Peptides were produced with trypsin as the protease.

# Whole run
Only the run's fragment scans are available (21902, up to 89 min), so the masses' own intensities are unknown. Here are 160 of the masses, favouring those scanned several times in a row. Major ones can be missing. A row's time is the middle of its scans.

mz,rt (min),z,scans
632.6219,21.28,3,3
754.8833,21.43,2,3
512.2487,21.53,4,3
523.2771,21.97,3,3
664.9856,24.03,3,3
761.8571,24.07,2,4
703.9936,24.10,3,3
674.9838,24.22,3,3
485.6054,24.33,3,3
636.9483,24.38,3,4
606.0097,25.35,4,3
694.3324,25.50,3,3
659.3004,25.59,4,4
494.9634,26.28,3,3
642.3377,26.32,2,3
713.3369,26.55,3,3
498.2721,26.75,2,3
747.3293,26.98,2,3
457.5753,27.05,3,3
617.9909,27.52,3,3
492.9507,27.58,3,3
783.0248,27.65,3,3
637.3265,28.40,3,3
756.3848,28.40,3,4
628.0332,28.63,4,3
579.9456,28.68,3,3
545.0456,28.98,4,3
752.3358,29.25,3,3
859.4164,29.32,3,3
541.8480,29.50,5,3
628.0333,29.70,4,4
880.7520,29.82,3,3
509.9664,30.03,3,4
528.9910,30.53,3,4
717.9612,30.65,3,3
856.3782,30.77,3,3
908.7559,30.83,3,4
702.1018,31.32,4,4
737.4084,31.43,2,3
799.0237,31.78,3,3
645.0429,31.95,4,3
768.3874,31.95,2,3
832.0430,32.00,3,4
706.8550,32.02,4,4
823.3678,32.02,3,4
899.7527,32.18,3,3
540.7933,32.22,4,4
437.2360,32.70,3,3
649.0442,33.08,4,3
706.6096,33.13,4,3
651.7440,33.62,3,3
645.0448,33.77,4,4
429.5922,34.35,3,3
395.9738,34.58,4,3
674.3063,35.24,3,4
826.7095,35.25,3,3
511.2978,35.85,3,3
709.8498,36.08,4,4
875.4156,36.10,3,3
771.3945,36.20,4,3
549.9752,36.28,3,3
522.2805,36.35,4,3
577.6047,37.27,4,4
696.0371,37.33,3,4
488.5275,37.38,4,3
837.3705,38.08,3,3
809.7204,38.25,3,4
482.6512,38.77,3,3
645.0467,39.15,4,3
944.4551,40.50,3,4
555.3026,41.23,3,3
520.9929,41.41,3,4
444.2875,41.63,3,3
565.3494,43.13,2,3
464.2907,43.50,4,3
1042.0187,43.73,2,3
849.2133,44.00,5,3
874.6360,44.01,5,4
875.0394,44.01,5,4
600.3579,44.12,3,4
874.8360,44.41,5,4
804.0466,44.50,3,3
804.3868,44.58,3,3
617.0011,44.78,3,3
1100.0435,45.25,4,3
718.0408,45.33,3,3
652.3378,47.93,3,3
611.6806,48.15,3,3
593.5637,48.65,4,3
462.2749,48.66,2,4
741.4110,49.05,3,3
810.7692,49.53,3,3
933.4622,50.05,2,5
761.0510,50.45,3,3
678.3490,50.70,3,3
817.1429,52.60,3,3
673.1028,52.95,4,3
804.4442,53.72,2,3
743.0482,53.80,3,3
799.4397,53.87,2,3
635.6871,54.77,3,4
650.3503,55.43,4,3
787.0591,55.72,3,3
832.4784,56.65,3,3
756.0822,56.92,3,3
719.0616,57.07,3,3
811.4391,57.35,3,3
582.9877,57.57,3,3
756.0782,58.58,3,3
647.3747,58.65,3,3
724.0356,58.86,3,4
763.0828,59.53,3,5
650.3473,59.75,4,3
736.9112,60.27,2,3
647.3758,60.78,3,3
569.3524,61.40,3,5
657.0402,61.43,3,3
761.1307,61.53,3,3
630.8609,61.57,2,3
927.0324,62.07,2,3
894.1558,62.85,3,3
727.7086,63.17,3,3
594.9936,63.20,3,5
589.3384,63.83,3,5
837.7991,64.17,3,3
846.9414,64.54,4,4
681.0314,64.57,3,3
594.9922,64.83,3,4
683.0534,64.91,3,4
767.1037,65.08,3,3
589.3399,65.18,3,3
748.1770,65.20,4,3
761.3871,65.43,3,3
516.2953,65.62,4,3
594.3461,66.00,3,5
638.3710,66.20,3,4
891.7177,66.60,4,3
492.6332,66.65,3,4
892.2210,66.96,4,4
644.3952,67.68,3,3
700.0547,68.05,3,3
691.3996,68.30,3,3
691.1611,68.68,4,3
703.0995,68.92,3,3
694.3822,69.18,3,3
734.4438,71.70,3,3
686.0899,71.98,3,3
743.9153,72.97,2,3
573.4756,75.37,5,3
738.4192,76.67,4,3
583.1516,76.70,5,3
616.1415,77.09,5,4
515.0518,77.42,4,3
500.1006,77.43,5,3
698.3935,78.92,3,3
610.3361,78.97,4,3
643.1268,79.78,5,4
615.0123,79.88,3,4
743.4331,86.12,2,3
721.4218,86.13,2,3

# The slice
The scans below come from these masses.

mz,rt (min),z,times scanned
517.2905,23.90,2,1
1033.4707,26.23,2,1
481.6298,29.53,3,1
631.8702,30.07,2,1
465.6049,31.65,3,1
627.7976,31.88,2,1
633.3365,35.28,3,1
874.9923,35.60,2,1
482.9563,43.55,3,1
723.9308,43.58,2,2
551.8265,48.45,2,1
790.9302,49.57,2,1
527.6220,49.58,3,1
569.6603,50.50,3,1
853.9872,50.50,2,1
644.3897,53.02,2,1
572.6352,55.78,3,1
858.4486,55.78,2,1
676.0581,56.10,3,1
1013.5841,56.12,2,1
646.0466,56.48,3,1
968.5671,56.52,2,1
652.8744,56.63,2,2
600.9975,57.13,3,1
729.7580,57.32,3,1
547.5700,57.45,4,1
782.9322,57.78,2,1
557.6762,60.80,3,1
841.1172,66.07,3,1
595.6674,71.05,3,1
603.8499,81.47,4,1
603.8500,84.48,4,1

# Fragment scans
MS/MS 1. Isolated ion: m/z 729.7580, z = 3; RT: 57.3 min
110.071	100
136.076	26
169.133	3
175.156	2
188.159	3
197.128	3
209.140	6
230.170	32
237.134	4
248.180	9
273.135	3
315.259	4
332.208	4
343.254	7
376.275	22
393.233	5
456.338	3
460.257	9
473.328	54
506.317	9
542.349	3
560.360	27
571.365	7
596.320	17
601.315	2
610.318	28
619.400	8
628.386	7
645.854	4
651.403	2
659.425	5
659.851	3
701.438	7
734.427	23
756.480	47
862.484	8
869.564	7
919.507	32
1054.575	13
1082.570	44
Proposed peptides:
#1 (tmt)-YLLDQGYHVIPVSPK(tmt)	0.99
Fragment annotation: 376.275 y1; 473.328 y2; 560.360 y3; 659.425 y4; 756.480 y5; 869.564 y6; 393.233 b1; 506.317 b2; 619.400 b3; 734.427 b4; 862.484 b5; 919.507 b6; 1082.570 b7; 610.318 b8²⁺; 659.851 b9²⁺; 542.349 y3-H2O; 601.315 b8-H2O²⁺; 1054.575 a7; 169.133 int PV-CO; 197.128 int PV; 209.140 int HV-CO; 237.134 int HV; 110.071 imm H; 136.076 imm Y; 230.170 cleaved tag

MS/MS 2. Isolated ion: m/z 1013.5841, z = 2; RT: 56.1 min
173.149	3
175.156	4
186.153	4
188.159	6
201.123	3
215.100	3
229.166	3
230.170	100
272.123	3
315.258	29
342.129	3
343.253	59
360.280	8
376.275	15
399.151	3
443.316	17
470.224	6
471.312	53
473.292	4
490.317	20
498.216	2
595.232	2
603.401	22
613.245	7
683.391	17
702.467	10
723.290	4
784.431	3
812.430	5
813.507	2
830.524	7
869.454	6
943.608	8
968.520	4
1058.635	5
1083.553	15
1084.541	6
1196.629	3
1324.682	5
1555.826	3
Proposed peptides:
#1 (tmt)-LQPDEGVDIQVLNK(tmt)	0.99
Fragment annotation: 376.275 y1; 490.317 y2; 603.401 y3; 702.467 y4; 830.524 y5; 943.608 y6; 1058.635 y7; 1555.826 y12; 343.253 b1; 471.312 b2; 683.391 b4; 812.430 b5; 869.454 b6; 968.520 b7; 1083.553 b8; 1196.629 b9; 1324.682 b10; 473.292 y2-NH3; 813.507 y5-NH3; 315.258 a1; 443.316 a2; 784.431 a5; 215.100 int VD; 272.123 int GVD; 342.129 int PDE; 399.151 int PDEG; 498.216 int PDEGV; 613.245 int PDEGVD; 230.170 cleaved tag

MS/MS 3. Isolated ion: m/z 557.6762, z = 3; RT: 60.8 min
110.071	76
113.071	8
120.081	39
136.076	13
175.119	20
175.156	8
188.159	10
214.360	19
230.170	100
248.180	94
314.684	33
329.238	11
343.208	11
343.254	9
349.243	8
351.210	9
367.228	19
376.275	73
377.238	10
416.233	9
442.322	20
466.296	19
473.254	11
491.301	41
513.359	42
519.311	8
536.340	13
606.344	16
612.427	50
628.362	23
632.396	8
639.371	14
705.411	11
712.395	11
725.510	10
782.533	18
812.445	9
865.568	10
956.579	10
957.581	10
Proposed peptides:
#1 (tmt)-VLAVIGM(ox)LHDK(tmt) at M+1	0.99
Fragment annotation: 376.275 y1; 491.301 y2; 628.362 y3; 314.684 y3²⁺; 473.254 y6²⁺; 329.238 b1; 442.322 b2; 513.359 b3; 612.427 b4; 725.510 b5; 782.533 b6; 865.568 b7-CH4SO; 110.071 imm H; 230.170 cleaved tag

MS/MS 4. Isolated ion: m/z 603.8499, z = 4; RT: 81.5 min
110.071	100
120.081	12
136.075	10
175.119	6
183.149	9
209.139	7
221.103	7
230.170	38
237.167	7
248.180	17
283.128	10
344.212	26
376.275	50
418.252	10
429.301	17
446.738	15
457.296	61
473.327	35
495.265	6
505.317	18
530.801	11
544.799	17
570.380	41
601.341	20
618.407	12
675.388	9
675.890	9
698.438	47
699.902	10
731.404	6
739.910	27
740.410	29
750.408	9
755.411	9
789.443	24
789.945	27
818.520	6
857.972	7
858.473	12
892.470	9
Proposed peptides:
#1 (tmt)-NIIQHVENNRFSLLEK(tmt)	0.99
Fragment annotation: 376.275 y1; 505.317 y2; 618.407 y3; 818.520 y5; 675.388 y9²⁺; 739.910 y10²⁺; 789.443 y11²⁺; 857.972 y12²⁺; 344.212 b1; 457.296 b2; 570.380 b3; 698.438 b4; 418.252 b5²⁺; 429.301 a2; 110.071 imm H; 120.081 imm F; 230.170 cleaved tag; 675.890 y9²⁺ 13C; 740.410 y10²⁺ 13C; 789.945 y11²⁺ 13C; 858.473 y12²⁺ 13C

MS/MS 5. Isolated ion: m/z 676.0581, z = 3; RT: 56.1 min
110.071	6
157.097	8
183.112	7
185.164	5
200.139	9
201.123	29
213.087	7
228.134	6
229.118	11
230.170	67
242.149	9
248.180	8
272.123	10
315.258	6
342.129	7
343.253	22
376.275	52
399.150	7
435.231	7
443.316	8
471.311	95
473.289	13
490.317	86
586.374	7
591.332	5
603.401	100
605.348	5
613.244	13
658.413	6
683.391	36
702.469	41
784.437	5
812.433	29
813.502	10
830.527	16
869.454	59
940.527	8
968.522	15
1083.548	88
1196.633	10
Same neutral mass as scan 2, at another charge and at about the same time. Shared peaks include scan 2's b7, b8, b9, y1, y2, y3, y4 and y5.
Proposed peptides:
#1 (tmt)-LQPDEGVDIQVLNK(tmt)	0.99
Fragment annotation: 376.275 y1; 490.317 y2; 603.401 y3; 702.469 y4; 830.527 y5; 343.253 b1; 471.311 b2; 683.391 b4; 812.433 b5; 869.454 b6; 968.522 b7; 1083.548 b8; 1196.633 b9; 473.289 y2-NH3; 586.374 y3-NH3; 813.502 y5-NH3; 315.258 a1; 443.316 a2; 784.437 a5; 940.527 a7; 157.097 int GV; 200.139 int QV-CO; 201.123 int DI-CO; 213.087 int PD; 228.134 int QV; 229.118 int DI; 242.149 int IQ; 272.123 int GVD; 342.129 int PDE; 399.150 int PDEG; 613.244 int PDEGVD; 230.170 cleaved tag

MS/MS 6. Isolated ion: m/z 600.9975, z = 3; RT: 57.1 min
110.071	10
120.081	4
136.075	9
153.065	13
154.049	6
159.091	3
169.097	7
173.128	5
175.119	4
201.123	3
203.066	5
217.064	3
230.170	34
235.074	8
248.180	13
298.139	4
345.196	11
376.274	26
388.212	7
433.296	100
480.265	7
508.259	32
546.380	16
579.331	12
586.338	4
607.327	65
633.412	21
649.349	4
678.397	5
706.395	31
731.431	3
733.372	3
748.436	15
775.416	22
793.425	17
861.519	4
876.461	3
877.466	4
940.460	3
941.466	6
Proposed peptides:
#1 (tmt)-DYVVSM(ox)LDSLGK(tmt)	0.99
Fragment annotation: 376.274 y1; 433.296 y2; 546.380 y3; 633.412 y4; 748.436 y5; 861.519 y6; 345.196 b1; 508.259 b2; 607.327 b3; 706.395 b4; 793.425 b5; 940.460 b6; 775.416 b5-H2O; 876.461 b6-CH4SO; 480.265 a2; 579.331 a3; 678.397 a4; 173.128 int SL-CO; 201.123 int SL; 203.066 int DS; 217.064 int SM(ox)-H2O; 235.074 int SM(ox); 136.075 imm Y; 230.170 cleaved tag

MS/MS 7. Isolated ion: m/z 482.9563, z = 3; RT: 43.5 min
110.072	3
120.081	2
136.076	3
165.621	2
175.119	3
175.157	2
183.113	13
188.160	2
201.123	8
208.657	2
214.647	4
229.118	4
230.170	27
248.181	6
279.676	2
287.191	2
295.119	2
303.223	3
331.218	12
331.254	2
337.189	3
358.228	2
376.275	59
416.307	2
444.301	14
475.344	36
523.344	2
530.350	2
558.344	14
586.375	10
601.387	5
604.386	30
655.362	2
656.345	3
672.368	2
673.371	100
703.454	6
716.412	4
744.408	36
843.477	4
Proposed peptides:
#1 (tmt)-TLNDAVEVK(tmt)	0.99
Fragment annotation: 376.275 y1; 475.344 y2; 604.386 y3; 703.454 y4; 331.218 b1; 444.301 b2; 558.344 b3; 673.371 b4; 744.408 b5; 843.477 b6; 586.375 y3-H2O; 655.362 b4-H2O; 656.345 b4-NH3; 303.223 a1; 416.307 a2; 530.350 a3; 716.412 a5; 201.123 int VE-CO; 229.118 int VE; 230.170 cleaved tag

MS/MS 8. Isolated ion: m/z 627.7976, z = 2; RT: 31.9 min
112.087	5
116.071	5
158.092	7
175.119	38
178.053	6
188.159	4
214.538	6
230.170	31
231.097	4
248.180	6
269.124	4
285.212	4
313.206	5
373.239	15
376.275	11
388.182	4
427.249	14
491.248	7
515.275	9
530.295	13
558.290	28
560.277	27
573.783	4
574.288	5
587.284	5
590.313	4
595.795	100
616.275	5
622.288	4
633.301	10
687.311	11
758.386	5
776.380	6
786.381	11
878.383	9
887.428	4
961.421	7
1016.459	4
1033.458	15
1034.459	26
Proposed peptides:
#1 (tmt)-M(ox)NMPMTER	0.98
Fragment annotation: 175.119 y1; 633.301 y5; 878.383 y7; 491.248 b2; 622.288 b3; 158.092 y1-NH3; 388.182 y3-NH3; 616.275 y5-NH3; 427.249 b2-CH4SO; 558.290 b3-CH4SO; 786.381 b5-CH4SO; 887.428 b6-CH4SO; 595.795 prec-CH4SO²⁺; 112.087 imm R-NH3; 230.170 cleaved tag

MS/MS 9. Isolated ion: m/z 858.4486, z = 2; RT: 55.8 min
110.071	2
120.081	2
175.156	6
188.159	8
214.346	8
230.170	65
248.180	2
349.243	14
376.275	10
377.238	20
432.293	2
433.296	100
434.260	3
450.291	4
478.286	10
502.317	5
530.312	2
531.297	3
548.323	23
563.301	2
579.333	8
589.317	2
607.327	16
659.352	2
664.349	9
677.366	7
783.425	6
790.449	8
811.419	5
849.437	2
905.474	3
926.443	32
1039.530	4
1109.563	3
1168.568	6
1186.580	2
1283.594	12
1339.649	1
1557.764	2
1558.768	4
Proposed peptides:
#1 (tmt)-FTEGFDIEN(deam)GK(tmt)	0.99
Fragment annotation: 376.275 y1; 433.296 y2; 548.323 y3; 677.366 y4; 790.449 y5; 905.474 y6; 1109.563 y8; 1339.649 y10; 377.238 b1; 478.286 b2; 607.327 b3; 664.349 b4; 811.419 b5; 926.443 b6; 1039.530 b7; 1168.568 b8; 1283.594 b9; 530.312 y3-H2O; 531.297 y3-NH3; 659.352 y4-H2O; 589.317 b3-H2O; 349.243 a1; 450.291 a2; 579.333 a3; 783.425 a5; 849.437 prec-H2O²⁺; 120.081 imm F; 230.170 cleaved tag

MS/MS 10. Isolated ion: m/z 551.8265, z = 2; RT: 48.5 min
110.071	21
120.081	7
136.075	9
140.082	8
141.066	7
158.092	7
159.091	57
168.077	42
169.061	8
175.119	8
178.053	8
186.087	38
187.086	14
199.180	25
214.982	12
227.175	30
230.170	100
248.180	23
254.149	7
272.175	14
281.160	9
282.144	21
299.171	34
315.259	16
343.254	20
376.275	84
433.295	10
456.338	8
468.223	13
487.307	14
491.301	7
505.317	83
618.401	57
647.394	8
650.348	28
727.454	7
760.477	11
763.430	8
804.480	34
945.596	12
Proposed peptides:
#1 QGIWIEK(tmt)	0.99
Fragment annotation: 376.275 y1; 505.317 y2; 618.401 y3; 804.480 y4; 186.087 b2; 299.171 b3; 487.307 y2-H2O; 168.077 b2-H2O; 169.061 b2-NH3; 281.160 b3-H2O; 282.144 b3-NH3; 468.223 b4-NH3; 158.092 a2; 159.091 imm W; 230.170 cleaved tag

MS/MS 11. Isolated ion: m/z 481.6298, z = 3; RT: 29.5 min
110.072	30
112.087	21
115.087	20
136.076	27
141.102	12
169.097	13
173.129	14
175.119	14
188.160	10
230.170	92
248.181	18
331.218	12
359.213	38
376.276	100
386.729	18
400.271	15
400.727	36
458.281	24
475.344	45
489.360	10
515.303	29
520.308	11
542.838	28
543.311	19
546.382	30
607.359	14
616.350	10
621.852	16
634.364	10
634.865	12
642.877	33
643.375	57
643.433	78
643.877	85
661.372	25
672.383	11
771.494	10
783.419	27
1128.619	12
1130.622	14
Proposed peptides:
#1 (tmt)-EVGERPAVK(tmt)	0.99
Fragment annotation: 376.276 y1; 475.344 y2; 546.382 y3; 643.433 y4; 400.271 y5²⁺; 542.838 y8²⁺; 359.213 b1; 458.281 b2; 515.303 b3; 400.727 b5²⁺; 783.419 b5-NH3; 331.218 a1; 141.102 int PA-CO; 169.097 int PA; 112.087 imm R-NH3; 230.170 cleaved tag

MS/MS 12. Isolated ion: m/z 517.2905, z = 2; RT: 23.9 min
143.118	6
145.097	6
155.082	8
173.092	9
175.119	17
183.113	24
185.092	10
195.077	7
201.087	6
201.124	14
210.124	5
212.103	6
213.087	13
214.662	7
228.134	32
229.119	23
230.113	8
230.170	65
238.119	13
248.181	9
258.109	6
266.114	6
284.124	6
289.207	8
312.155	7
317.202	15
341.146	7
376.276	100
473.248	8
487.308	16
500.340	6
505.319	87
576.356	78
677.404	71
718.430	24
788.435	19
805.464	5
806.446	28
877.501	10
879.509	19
Proposed peptides:
#1 GAVETAEK(tmt)	0.99
Fragment annotation: 376.276 y1; 505.319 y2; 576.356 y3; 677.404 y4; 806.446 y5; 228.134 b3; 487.308 y2-H2O; 788.435 y5-H2O; 210.124 b3-H2O; 145.097 int TA-CO; 155.082 int TA-H2O; 173.092 int TA; 201.087 int AE; 201.124 int VE-CO; 229.119 int VE; 230.170 cleaved tag

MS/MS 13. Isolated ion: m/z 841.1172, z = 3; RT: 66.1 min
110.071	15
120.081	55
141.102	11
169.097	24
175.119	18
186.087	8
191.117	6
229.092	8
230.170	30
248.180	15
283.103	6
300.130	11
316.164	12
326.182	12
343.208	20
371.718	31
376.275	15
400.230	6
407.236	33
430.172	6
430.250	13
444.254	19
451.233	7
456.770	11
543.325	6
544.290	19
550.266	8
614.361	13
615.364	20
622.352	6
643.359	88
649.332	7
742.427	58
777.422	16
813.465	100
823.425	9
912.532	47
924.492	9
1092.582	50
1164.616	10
Proposed peptides:
#1 (tmt)-AEGGVVAVFANNAPAFYAVTPAR	0.99
Fragment annotation: 175.119 y1; 343.208 y3; 444.254 y4; 543.325 y5; 614.361 y6; 777.422 y7; 924.492 y8; 1092.582 y10; 430.250 b2; 544.290 b4; 643.359 b5; 742.427 b6; 813.465 b7; 912.532 b8; 326.182 y3-NH3; 615.364 a5; 141.102 int AP-CO; 169.097 int AP; 186.087 int AN; 229.092 int NN; 300.130 int ANN; 316.164 int PAF; 550.266 int PAFYA; 649.332 int PAFYAV; 120.081 imm F; 230.170 cleaved tag

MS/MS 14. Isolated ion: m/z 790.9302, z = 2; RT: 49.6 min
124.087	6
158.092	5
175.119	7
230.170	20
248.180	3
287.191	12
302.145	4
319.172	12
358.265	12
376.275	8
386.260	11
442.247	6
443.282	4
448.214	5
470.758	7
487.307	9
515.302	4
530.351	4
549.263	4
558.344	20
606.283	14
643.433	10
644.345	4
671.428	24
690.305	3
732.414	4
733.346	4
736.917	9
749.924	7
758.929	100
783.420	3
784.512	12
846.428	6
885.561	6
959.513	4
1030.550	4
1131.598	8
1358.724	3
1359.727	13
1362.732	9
Proposed peptides:
#1 (tmt)-GVTAIITM(ox)TESGR	0.99
Fragment annotation: 175.119 y1; 319.172 y3; 448.214 y4; 549.263 y5; 287.191 b1; 386.260 b2; 487.307 b3; 558.344 b4; 671.428 b5; 784.512 b6; 885.561 b7; 158.092 y1-NH3; 302.145 y3-NH3; 733.346 y7-CH4SO; 846.428 y8-CH4SO; 959.513 y9-CH4SO; 1030.550 y10-CH4SO; 1131.598 y11-CH4SO; 358.265 a2; 530.351 a4; 643.433 a5; 758.929 prec-CH4SO²⁺; 230.170 cleaved tag

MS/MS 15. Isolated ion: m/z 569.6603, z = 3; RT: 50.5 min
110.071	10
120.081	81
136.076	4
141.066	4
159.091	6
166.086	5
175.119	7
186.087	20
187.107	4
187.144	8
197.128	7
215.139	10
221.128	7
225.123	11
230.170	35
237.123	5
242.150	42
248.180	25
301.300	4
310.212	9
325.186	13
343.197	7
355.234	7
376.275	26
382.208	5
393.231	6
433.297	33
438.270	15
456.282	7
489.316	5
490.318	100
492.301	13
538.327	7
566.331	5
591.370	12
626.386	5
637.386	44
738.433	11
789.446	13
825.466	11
Proposed peptides:
#1 IQLTIGAGQSTFGGK(tmt)	0.99
Fragment annotation: 376.275 y1; 433.297 y2; 490.318 y3; 637.386 y4; 738.433 y5; 825.466 y6; 242.150 b2; 355.234 b3; 456.282 b4; 626.386 b6; 225.123 b2-NH3; 438.270 b4-H2O; 186.087 int GQ; 187.144 int LT-CO; 197.128 int LT-H2O; 215.139 int LT; 325.186 int QLT-H2O; 343.197 int QLT; 120.081 imm F; 230.170 cleaved tag

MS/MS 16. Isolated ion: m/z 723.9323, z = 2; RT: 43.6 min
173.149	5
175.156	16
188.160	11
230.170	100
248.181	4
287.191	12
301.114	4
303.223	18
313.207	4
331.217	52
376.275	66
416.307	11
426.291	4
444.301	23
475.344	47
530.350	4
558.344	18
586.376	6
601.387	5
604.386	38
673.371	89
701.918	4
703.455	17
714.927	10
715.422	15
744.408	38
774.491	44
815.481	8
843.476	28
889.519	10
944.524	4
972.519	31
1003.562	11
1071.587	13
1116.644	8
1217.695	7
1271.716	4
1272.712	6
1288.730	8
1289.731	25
Same neutral mass as scan 7, in a different charge state and at about the same time. Recurring here: scan 7's b3, b4, b5, b6, y1, y2, y3 and y4.
Proposed peptides:
#1 (tmt)-TLNDAVEVK(tmt)	0.99
Fragment annotation: 376.275 y1; 475.344 y2; 604.386 y3; 703.455 y4; 774.491 y5; 889.519 y6; 1003.562 y7; 1116.644 y8; 331.217 b1; 444.301 b2; 558.344 b3; 673.371 b4; 744.408 b5; 843.476 b6; 972.519 b7; 1071.587 b8; 586.376 y3-H2O; 426.291 b2-H2O; 303.223 a1; 416.307 a2; 530.350 a3; 815.481 a6; 944.524 a7; 714.927 prec-H2O²⁺; 715.422 prec-NH3²⁺; 301.114 int NDA; 230.170 cleaved tag

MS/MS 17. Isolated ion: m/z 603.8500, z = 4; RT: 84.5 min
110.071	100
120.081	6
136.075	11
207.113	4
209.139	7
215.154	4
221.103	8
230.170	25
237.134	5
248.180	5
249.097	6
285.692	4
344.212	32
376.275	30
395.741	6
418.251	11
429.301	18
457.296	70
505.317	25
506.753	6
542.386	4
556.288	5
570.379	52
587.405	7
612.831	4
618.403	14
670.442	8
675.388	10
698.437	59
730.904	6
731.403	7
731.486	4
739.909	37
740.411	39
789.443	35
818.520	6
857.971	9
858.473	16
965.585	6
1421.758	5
The same precursor as scan 4, but 3 min later. The peaks in common include scan 4's y1, y2, y3, y5, y9²⁺, y10²⁺, y11²⁺ and y12²⁺.
Proposed peptides:
#1 (tmt)-NIIQHVENNRFSLLEK(tmt)	0.99
Fragment annotation: 376.275 y1; 505.317 y2; 618.403 y3; 731.486 y4; 818.520 y5; 965.585 y6; 675.388 y9²⁺; 739.909 y10²⁺; 789.443 y11²⁺; 857.971 y12²⁺; 344.212 b1; 457.296 b2; 570.379 b3; 698.437 b4; 418.251 b5²⁺; 730.904 y10-H2O²⁺; 731.403 y10-NH3²⁺; 429.301 a2; 542.386 a3; 670.442 a4; 209.139 int HV-CO; 237.134 int HV; 110.071 imm H; 120.081 imm F; 230.170 cleaved tag; 740.411 y10²⁺ 13C; 858.473 y12²⁺ 13C

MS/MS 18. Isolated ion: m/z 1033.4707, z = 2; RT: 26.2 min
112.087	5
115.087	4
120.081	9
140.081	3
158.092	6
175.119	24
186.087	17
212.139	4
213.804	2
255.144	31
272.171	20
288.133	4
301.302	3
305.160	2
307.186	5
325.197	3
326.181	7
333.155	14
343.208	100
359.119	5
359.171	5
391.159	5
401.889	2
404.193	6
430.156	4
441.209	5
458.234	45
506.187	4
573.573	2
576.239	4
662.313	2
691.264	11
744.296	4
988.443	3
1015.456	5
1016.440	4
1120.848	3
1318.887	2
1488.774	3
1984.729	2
Proposed peptides: no reliable match

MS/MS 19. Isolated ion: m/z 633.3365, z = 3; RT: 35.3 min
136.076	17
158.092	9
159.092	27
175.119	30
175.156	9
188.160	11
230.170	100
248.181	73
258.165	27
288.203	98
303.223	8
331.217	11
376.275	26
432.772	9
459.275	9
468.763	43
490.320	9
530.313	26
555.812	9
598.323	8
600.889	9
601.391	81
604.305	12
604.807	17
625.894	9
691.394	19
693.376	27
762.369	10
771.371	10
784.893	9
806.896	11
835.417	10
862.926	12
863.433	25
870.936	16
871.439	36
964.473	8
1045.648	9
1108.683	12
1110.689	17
Proposed peptides:
#1 (tmt)-TAGAYWRGDSNNK(tmt)	0.99
Fragment annotation: 376.275 y1; 490.320 y2; 691.394 y4; 863.433 y6; 331.217 b1; 459.275 b3; 530.313 b4; 693.376 b5; 604.305 b9²⁺; 303.223 a1; 136.076 imm Y; 159.092 imm W; 230.170 cleaved tag; 604.807 b9²⁺ 13C

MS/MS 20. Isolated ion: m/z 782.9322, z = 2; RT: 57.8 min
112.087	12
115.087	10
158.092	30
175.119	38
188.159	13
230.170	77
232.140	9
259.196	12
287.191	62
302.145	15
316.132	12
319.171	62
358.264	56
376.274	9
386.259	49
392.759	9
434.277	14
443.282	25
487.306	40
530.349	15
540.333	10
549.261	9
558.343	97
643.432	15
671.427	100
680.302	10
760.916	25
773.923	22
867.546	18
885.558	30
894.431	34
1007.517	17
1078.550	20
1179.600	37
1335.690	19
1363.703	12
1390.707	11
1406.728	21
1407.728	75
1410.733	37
Compared with scan 14, this peptide measures about 16.00 Da lighter. Recurring here: scan 14's b2, b3, b4, b5, b7, y1, y3 and y5.
Proposed peptides:
#1 (tmt)-GVTAIITMTESGR	0.99
Fragment annotation: 175.119 y1; 232.140 y2; 319.171 y3; 549.261 y5; 680.302 y6; 894.431 y8; 1007.517 y9; 1078.550 y10; 1179.600 y11; 287.191 b1; 386.259 b2; 487.306 b3; 558.343 b4; 671.427 b5; 885.558 b7; 158.092 y1-NH3; 302.145 y3-NH3; 540.333 b4-H2O; 867.546 b7-H2O; 259.196 a1; 358.264 a2; 530.349 a4; 643.432 a5; 773.923 prec-H2O²⁺; 112.087 imm R-NH3; 230.170 cleaved tag

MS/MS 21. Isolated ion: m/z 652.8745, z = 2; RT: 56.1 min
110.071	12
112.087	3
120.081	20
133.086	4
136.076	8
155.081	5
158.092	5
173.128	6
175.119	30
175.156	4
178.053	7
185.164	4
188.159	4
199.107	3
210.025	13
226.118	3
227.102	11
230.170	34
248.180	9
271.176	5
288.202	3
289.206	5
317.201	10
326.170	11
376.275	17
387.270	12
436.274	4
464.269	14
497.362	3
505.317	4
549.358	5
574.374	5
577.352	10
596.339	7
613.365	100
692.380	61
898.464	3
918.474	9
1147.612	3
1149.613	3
Proposed peptides:
#1 (tmt)-SFIDPEVLR	0.99
Fragment annotation: 175.119 y1; 288.202 y2; 387.270 y3; 613.365 y5; 317.201 b1; 464.269 b2; 577.352 b3; 692.380 b4; 918.474 b6; 158.092 y1-NH3; 271.176 y2-NH3; 596.339 y5-NH3; 289.206 a1; 436.274 a2; 549.358 a3; 199.107 int PE-CO; 227.102 int PE; 326.170 int IDP; 112.087 imm R-NH3; 120.081 imm F; 230.170 cleaved tag

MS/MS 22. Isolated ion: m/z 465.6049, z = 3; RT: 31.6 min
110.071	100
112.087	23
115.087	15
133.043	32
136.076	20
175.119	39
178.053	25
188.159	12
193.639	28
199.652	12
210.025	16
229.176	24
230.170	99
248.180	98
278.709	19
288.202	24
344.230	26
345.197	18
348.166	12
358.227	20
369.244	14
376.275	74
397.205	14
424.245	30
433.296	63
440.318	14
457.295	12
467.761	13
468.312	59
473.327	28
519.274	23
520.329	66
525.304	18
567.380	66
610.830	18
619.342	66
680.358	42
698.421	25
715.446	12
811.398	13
Proposed peptides:
#1 (tmt)-RVVMC(cam)SGK(tmt)	0.99
Fragment annotation: 376.275 y1; 433.296 y2; 520.329 y3; 680.358 y4; 811.398 y5; 193.639 b1²⁺; 715.446 b4; 358.227 b4²⁺; 468.312 b2-NH3; 567.380 b3-NH3; 698.421 b4-NH3; 112.087 imm R-NH3; 133.043 imm C(cam); 230.170 cleaved tag

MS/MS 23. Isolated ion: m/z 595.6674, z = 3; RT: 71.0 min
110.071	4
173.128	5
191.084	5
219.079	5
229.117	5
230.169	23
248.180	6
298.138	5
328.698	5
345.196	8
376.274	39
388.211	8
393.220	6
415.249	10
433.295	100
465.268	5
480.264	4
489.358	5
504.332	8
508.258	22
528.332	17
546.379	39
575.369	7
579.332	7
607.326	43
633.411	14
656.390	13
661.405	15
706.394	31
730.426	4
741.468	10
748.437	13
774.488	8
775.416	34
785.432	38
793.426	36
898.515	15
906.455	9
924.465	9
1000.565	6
Relative to scan 6, this peptide measures about 15.99 Da lighter. The peaks in common include that scan's b3, b4, b5, y1, y2, y3, y4 and y5. Shifted by that mass: that scan's b6 to 924.465.
Proposed peptides:
#1 (tmt)-DYVVSMLDSLGK(tmt)	0.99
Fragment annotation: 376.274 y1; 433.295 y2; 546.379 y3; 633.411 y4; 748.437 y5; 345.196 b1; 508.258 b2; 607.326 b3; 706.394 b4; 793.426 b5; 924.465 b6; 730.426 y5-H2O; 775.416 b5-H2O; 906.455 b6-H2O; 480.264 a2; 579.332 a3; 191.084 int SM-CO; 219.079 int SM; 229.117 int LD; 230.169 cleaved tag
Likely interfering peptide: (tmt)-NALQELIIDGIK(tmt), charge 3, m/z 595.70; its peaks: 415.249 b2; 489.358 y2; 528.332 b3; 656.390 b4; 661.405 y4; 774.488 y5; 785.432 b5; 898.515 b6

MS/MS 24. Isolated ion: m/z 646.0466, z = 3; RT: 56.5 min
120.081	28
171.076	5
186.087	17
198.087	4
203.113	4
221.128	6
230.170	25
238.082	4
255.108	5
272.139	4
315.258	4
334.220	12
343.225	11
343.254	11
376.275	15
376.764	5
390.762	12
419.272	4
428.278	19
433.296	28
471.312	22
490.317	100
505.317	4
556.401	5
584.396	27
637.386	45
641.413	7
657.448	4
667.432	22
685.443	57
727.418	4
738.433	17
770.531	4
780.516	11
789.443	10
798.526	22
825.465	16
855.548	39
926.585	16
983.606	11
Compared with scan 15, the neutral mass is about 229.16 Da heavier. Recurring here: scan 15's y1, y2, y3, y4, y5 and y6. Moved by the same mass: that scan's b2 to 471.312, b3 to 584.396, b4 to 685.443, b6 to 855.548.
Proposed peptides:
#1 (tmt)-IQLTIGAGQSTFGGK(tmt)	0.99
Fragment annotation: 376.275 y1; 433.296 y2; 490.317 y3; 637.386 y4; 738.433 y5; 825.465 y6; 343.254 b1; 471.312 b2; 584.396 b3; 685.443 b4; 798.526 b5; 855.548 b6; 926.585 b7; 983.606 b8; 667.432 b4-H2O; 780.516 b5-H2O; 315.258 a1; 556.401 a3; 657.448 a4; 770.531 a5; 186.087 int GQ; 120.081 imm F; 230.170 cleaved tag

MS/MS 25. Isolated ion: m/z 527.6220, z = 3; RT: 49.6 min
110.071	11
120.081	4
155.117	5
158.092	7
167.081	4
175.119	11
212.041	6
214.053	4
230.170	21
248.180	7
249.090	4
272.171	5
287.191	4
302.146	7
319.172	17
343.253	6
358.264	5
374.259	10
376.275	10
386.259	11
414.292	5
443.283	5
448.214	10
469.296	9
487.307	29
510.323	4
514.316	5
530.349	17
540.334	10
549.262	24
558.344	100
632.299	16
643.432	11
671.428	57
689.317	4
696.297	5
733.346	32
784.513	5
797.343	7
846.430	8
The same neutral mass as scan 14, at another charge and at about the same time. Recurring here: scan 14's b3, b4, b5, b6, y1, y3, y4 and y5.
Proposed peptides:
#1 (tmt)-GVTAIITM(ox)TESGR	0.99
Fragment annotation: 175.119 y1; 319.172 y3; 448.214 y4; 549.262 y5; 696.297 y6; 797.343 y7; 287.191 b1; 386.259 b2; 487.307 b3; 558.344 b4; 671.428 b5; 784.513 b6; 158.092 y1-NH3; 302.146 y3-NH3; 632.299 y6-CH4SO; 733.346 y7-CH4SO; 846.430 y8-CH4SO; 469.296 b3-H2O; 540.334 b4-H2O; 358.264 a2; 530.349 a4; 643.432 a5; 249.090 int TM(ox); 230.170 cleaved tag

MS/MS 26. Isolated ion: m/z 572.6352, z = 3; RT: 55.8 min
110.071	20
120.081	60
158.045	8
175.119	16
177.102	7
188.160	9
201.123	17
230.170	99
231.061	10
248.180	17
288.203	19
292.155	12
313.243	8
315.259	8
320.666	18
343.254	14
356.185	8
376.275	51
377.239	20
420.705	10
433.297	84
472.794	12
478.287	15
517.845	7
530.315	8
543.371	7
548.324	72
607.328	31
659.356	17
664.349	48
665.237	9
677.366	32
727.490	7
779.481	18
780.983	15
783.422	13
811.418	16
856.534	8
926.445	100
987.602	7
The same neutral mass as scan 9, in a different charge state and at about the same time. The peaks in common include scan 9's b3, b4, b5, b6, y1, y2, y3 and y4.
Proposed peptides:
#1 (tmt)-FTEGFDIEN(deam)GK(tmt)	0.90
Fragment annotation: 376.275 y1; 433.297 y2; 548.324 y3; 677.366 y4; 377.239 b1; 478.287 b2; 607.328 b3; 664.349 b4; 811.418 b5; 926.445 b6; 530.315 y3-H2O; 659.356 y4-H2O; 783.422 a5; 120.081 imm F; 230.170 cleaved tag

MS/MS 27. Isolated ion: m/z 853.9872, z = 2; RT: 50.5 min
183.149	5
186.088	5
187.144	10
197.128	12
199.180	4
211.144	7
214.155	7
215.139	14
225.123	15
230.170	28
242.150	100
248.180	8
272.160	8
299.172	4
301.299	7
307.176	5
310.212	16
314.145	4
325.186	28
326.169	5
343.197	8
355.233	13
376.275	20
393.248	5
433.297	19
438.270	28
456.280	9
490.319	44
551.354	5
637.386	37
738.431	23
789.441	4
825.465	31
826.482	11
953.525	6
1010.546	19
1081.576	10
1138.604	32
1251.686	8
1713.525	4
The same neutral mass as scan 15, at another charge and at about the same time. Shared peaks include scan 15's b3, b4, y1, y2, y3, y4, y5 and y6.
Proposed peptides:
#1 IQLTIGAGQSTFGGK(tmt)	0.99
Fragment annotation: 376.275 y1; 433.297 y2; 490.319 y3; 637.386 y4; 738.431 y5; 825.465 y6; 953.525 y7; 1010.546 y8; 1081.576 y9; 1138.604 y10; 1251.686 y11; 242.150 b2; 355.233 b3; 456.280 b4; 225.123 b2-NH3; 438.270 b4-H2O; 551.354 b5-H2O; 214.155 a2; 186.088 int GQ; 187.144 int LT-CO; 197.128 int LT-H2O; 215.139 int LT; 272.160 int TIG; 299.172 int IGAG; 314.145 int GAGQ; 325.186 int QLT-H2O; 343.197 int QLT; 230.170 cleaved tag

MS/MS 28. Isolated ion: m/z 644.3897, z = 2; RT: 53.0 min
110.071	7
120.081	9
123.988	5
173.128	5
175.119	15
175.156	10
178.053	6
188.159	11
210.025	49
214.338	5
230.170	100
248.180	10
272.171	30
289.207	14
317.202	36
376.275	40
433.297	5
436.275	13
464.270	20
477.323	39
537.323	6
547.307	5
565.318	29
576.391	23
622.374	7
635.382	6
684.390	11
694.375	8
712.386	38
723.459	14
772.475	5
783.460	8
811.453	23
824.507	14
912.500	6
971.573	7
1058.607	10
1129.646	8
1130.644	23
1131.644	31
Proposed peptides:
#1 (tmt)-SFTFVTK(tmt)	0.99
Fragment annotation: 376.275 y1; 477.323 y2; 576.391 y3; 723.459 y4; 824.507 y5; 971.573 y6; 317.202 b1; 464.270 b2; 565.318 b3; 712.386 b4; 811.453 b5; 912.500 b6; 547.307 b3-H2O; 694.375 b4-H2O; 289.207 a1; 436.275 a2; 537.323 a3; 684.390 a4; 783.460 a5; 635.382 prec-H2O²⁺; 120.081 imm F; 230.170 cleaved tag

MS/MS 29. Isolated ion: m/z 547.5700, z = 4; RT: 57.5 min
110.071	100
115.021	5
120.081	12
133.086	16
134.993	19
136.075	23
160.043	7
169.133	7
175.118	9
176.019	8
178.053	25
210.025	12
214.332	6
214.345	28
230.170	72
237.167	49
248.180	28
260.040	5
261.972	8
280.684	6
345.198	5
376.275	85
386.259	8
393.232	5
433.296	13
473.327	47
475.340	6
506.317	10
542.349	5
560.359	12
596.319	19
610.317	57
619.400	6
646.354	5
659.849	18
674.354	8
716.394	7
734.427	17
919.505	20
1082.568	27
Same neutral mass as scan 1, in a different charge state and at about the same time. Shared peaks include scan 1's b4, b6, b7, b8²⁺, b9²⁺, y1, y2 and y3.
Proposed peptides:
#1 (tmt)-YLLDQGYHVIPVSPK(tmt)	0.99
Fragment annotation: 376.275 y1; 473.327 y2; 237.167 y2²⁺; 560.359 y3; 280.684 y3²⁺; 393.232 b1; 506.317 b2; 619.400 b3; 734.427 b4; 919.505 b6; 1082.568 b7; 610.317 b8²⁺; 659.849 b9²⁺; 716.394 b10²⁺; 542.349 y3-H2O; 110.071 imm H; 136.075 imm Y; 230.170 cleaved tag

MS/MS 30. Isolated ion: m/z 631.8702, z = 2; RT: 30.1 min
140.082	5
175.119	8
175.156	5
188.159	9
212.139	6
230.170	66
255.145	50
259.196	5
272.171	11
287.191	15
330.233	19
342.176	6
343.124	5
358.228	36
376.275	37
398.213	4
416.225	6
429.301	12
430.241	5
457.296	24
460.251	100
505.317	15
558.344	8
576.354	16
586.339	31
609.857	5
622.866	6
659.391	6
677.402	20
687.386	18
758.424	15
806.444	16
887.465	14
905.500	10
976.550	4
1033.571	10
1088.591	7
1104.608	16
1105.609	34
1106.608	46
Against scan 12, this peptide measures about 229.16 Da heavier. Recurring here: that scan's y1, y2, y3, y4 and y5. Shifted by that mass: that scan's b3 to 457.296.
Proposed peptides:
#1 (tmt)-GAVETAEK(tmt)	0.99
Fragment annotation: 376.275 y1; 505.317 y2; 576.354 y3; 677.402 y4; 806.444 y5; 976.550 y7; 287.191 b1; 358.228 b2; 457.296 b3; 586.339 b4; 687.386 b5; 758.424 b6; 887.465 b7; 558.344 y3-H2O; 659.391 y4-H2O; 259.196 a1; 330.233 a2; 429.301 a3; 622.866 prec-H2O²⁺; 230.170 cleaved tag

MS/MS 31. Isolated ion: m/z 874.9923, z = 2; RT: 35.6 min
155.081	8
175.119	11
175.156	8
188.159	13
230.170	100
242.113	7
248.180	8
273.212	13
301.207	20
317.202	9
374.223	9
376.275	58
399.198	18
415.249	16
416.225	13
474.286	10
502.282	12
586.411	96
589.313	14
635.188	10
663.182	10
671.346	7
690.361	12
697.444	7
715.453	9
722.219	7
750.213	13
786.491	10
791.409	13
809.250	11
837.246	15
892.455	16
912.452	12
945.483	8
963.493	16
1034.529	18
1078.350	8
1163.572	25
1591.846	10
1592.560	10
Proposed peptides:
#1 (tmt)-ANSSTTTAAEPLK(tmt)	0.99
Fragment annotation: 376.275 y1; 586.411 y3; 715.453 y4; 786.491 y5; 301.207 b1; 415.249 b2; 502.282 b3; 589.313 b4; 690.361 b5; 791.409 b6; 892.455 b7; 963.493 b8; 1034.529 b9; 1163.572 b10; 697.444 y4-H2O; 945.483 b8-H2O; 273.212 a1; 474.286 a3; 230.170 cleaved tag

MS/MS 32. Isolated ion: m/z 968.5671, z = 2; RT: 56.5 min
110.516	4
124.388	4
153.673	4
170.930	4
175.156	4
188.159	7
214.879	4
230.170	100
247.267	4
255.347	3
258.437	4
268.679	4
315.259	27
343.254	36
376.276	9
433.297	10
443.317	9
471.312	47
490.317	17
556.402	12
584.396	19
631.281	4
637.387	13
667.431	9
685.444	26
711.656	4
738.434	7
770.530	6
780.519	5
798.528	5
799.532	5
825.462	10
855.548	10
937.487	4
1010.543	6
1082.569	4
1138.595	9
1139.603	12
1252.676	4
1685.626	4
Same neutral mass as scan 24, at another charge and at about the same time. Recurring here: that scan's b5, b6, y1, y2, y3, y4, y5 and y6.
Proposed peptides:
#1 (tmt)-IQLTIGAGQSTFGGK(tmt)	0.99
Fragment annotation: 376.276 y1; 433.297 y2; 490.317 y3; 637.387 y4; 738.434 y5; 825.462 y6; 1010.543 y8; 1138.595 y10; 343.254 b1; 471.312 b2; 584.396 b3; 685.444 b4; 798.528 b5; 855.548 b6; 667.431 b4-H2O; 780.519 b5-H2O; 315.259 a1; 443.317 a2; 556.402 a3; 770.530 a5; 230.170 cleaved tag; 1139.603 y10 13C

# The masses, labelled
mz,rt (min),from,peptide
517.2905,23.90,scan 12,GAVETAEK(tmt)
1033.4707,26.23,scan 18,unlabelled
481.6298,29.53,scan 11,(tmt)-EVGERPAVK(tmt)
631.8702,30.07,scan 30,(tmt)-GAVETAEK(tmt)
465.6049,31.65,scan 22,(tmt)-RVVMC(cam)SGK(tmt)
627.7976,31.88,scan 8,(tmt)-M(ox)NMPMTER
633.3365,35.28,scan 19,(tmt)-TAGAYWRGDSNNK(tmt)
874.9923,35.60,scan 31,(tmt)-ANSSTTTAAEPLK(tmt)
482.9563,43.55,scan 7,(tmt)-TLNDAVEVK(tmt)
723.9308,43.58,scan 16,(tmt)-TLNDAVEVK(tmt)
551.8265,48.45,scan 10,QGIWIEK(tmt)
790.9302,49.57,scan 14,(tmt)-GVTAIITM(ox)TESGR
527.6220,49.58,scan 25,(tmt)-GVTAIITM(ox)TESGR
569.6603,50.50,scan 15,IQLTIGAGQSTFGGK(tmt)
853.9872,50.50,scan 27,IQLTIGAGQSTFGGK(tmt)
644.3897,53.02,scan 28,(tmt)-SFTFVTK(tmt)
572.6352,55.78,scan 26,(tmt)-FTEGFDIEN(deam)GK(tmt)
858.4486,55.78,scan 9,(tmt)-FTEGFDIEN(deam)GK(tmt)
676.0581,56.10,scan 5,(tmt)-LQPDEGVDIQVLNK(tmt)
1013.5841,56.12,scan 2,(tmt)-LQPDEGVDIQVLNK(tmt)
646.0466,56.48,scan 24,(tmt)-IQLTIGAGQSTFGGK(tmt)
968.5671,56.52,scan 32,(tmt)-IQLTIGAGQSTFGGK(tmt)
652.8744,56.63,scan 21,(tmt)-SFIDPEVLR
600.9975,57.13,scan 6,(tmt)-DYVVSM(ox)LDSLGK(tmt)
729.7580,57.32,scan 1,(tmt)-YLLDQGYHVIPVSPK(tmt)
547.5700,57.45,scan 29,(tmt)-YLLDQGYHVIPVSPK(tmt)
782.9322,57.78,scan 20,(tmt)-GVTAIITMTESGR
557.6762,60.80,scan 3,(tmt)-VLAVIGM(ox)LHDK(tmt) at M+1
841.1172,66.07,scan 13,(tmt)-AEGGVVAVFANNAPAFYAVTPAR
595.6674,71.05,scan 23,(tmt)-DYVVSMLDSLGK(tmt)
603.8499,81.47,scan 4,(tmt)-NIIQHVENNRFSLLEK(tmt)
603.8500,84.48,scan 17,(tmt)-NIIQHVENNRFSLLEK(tmt)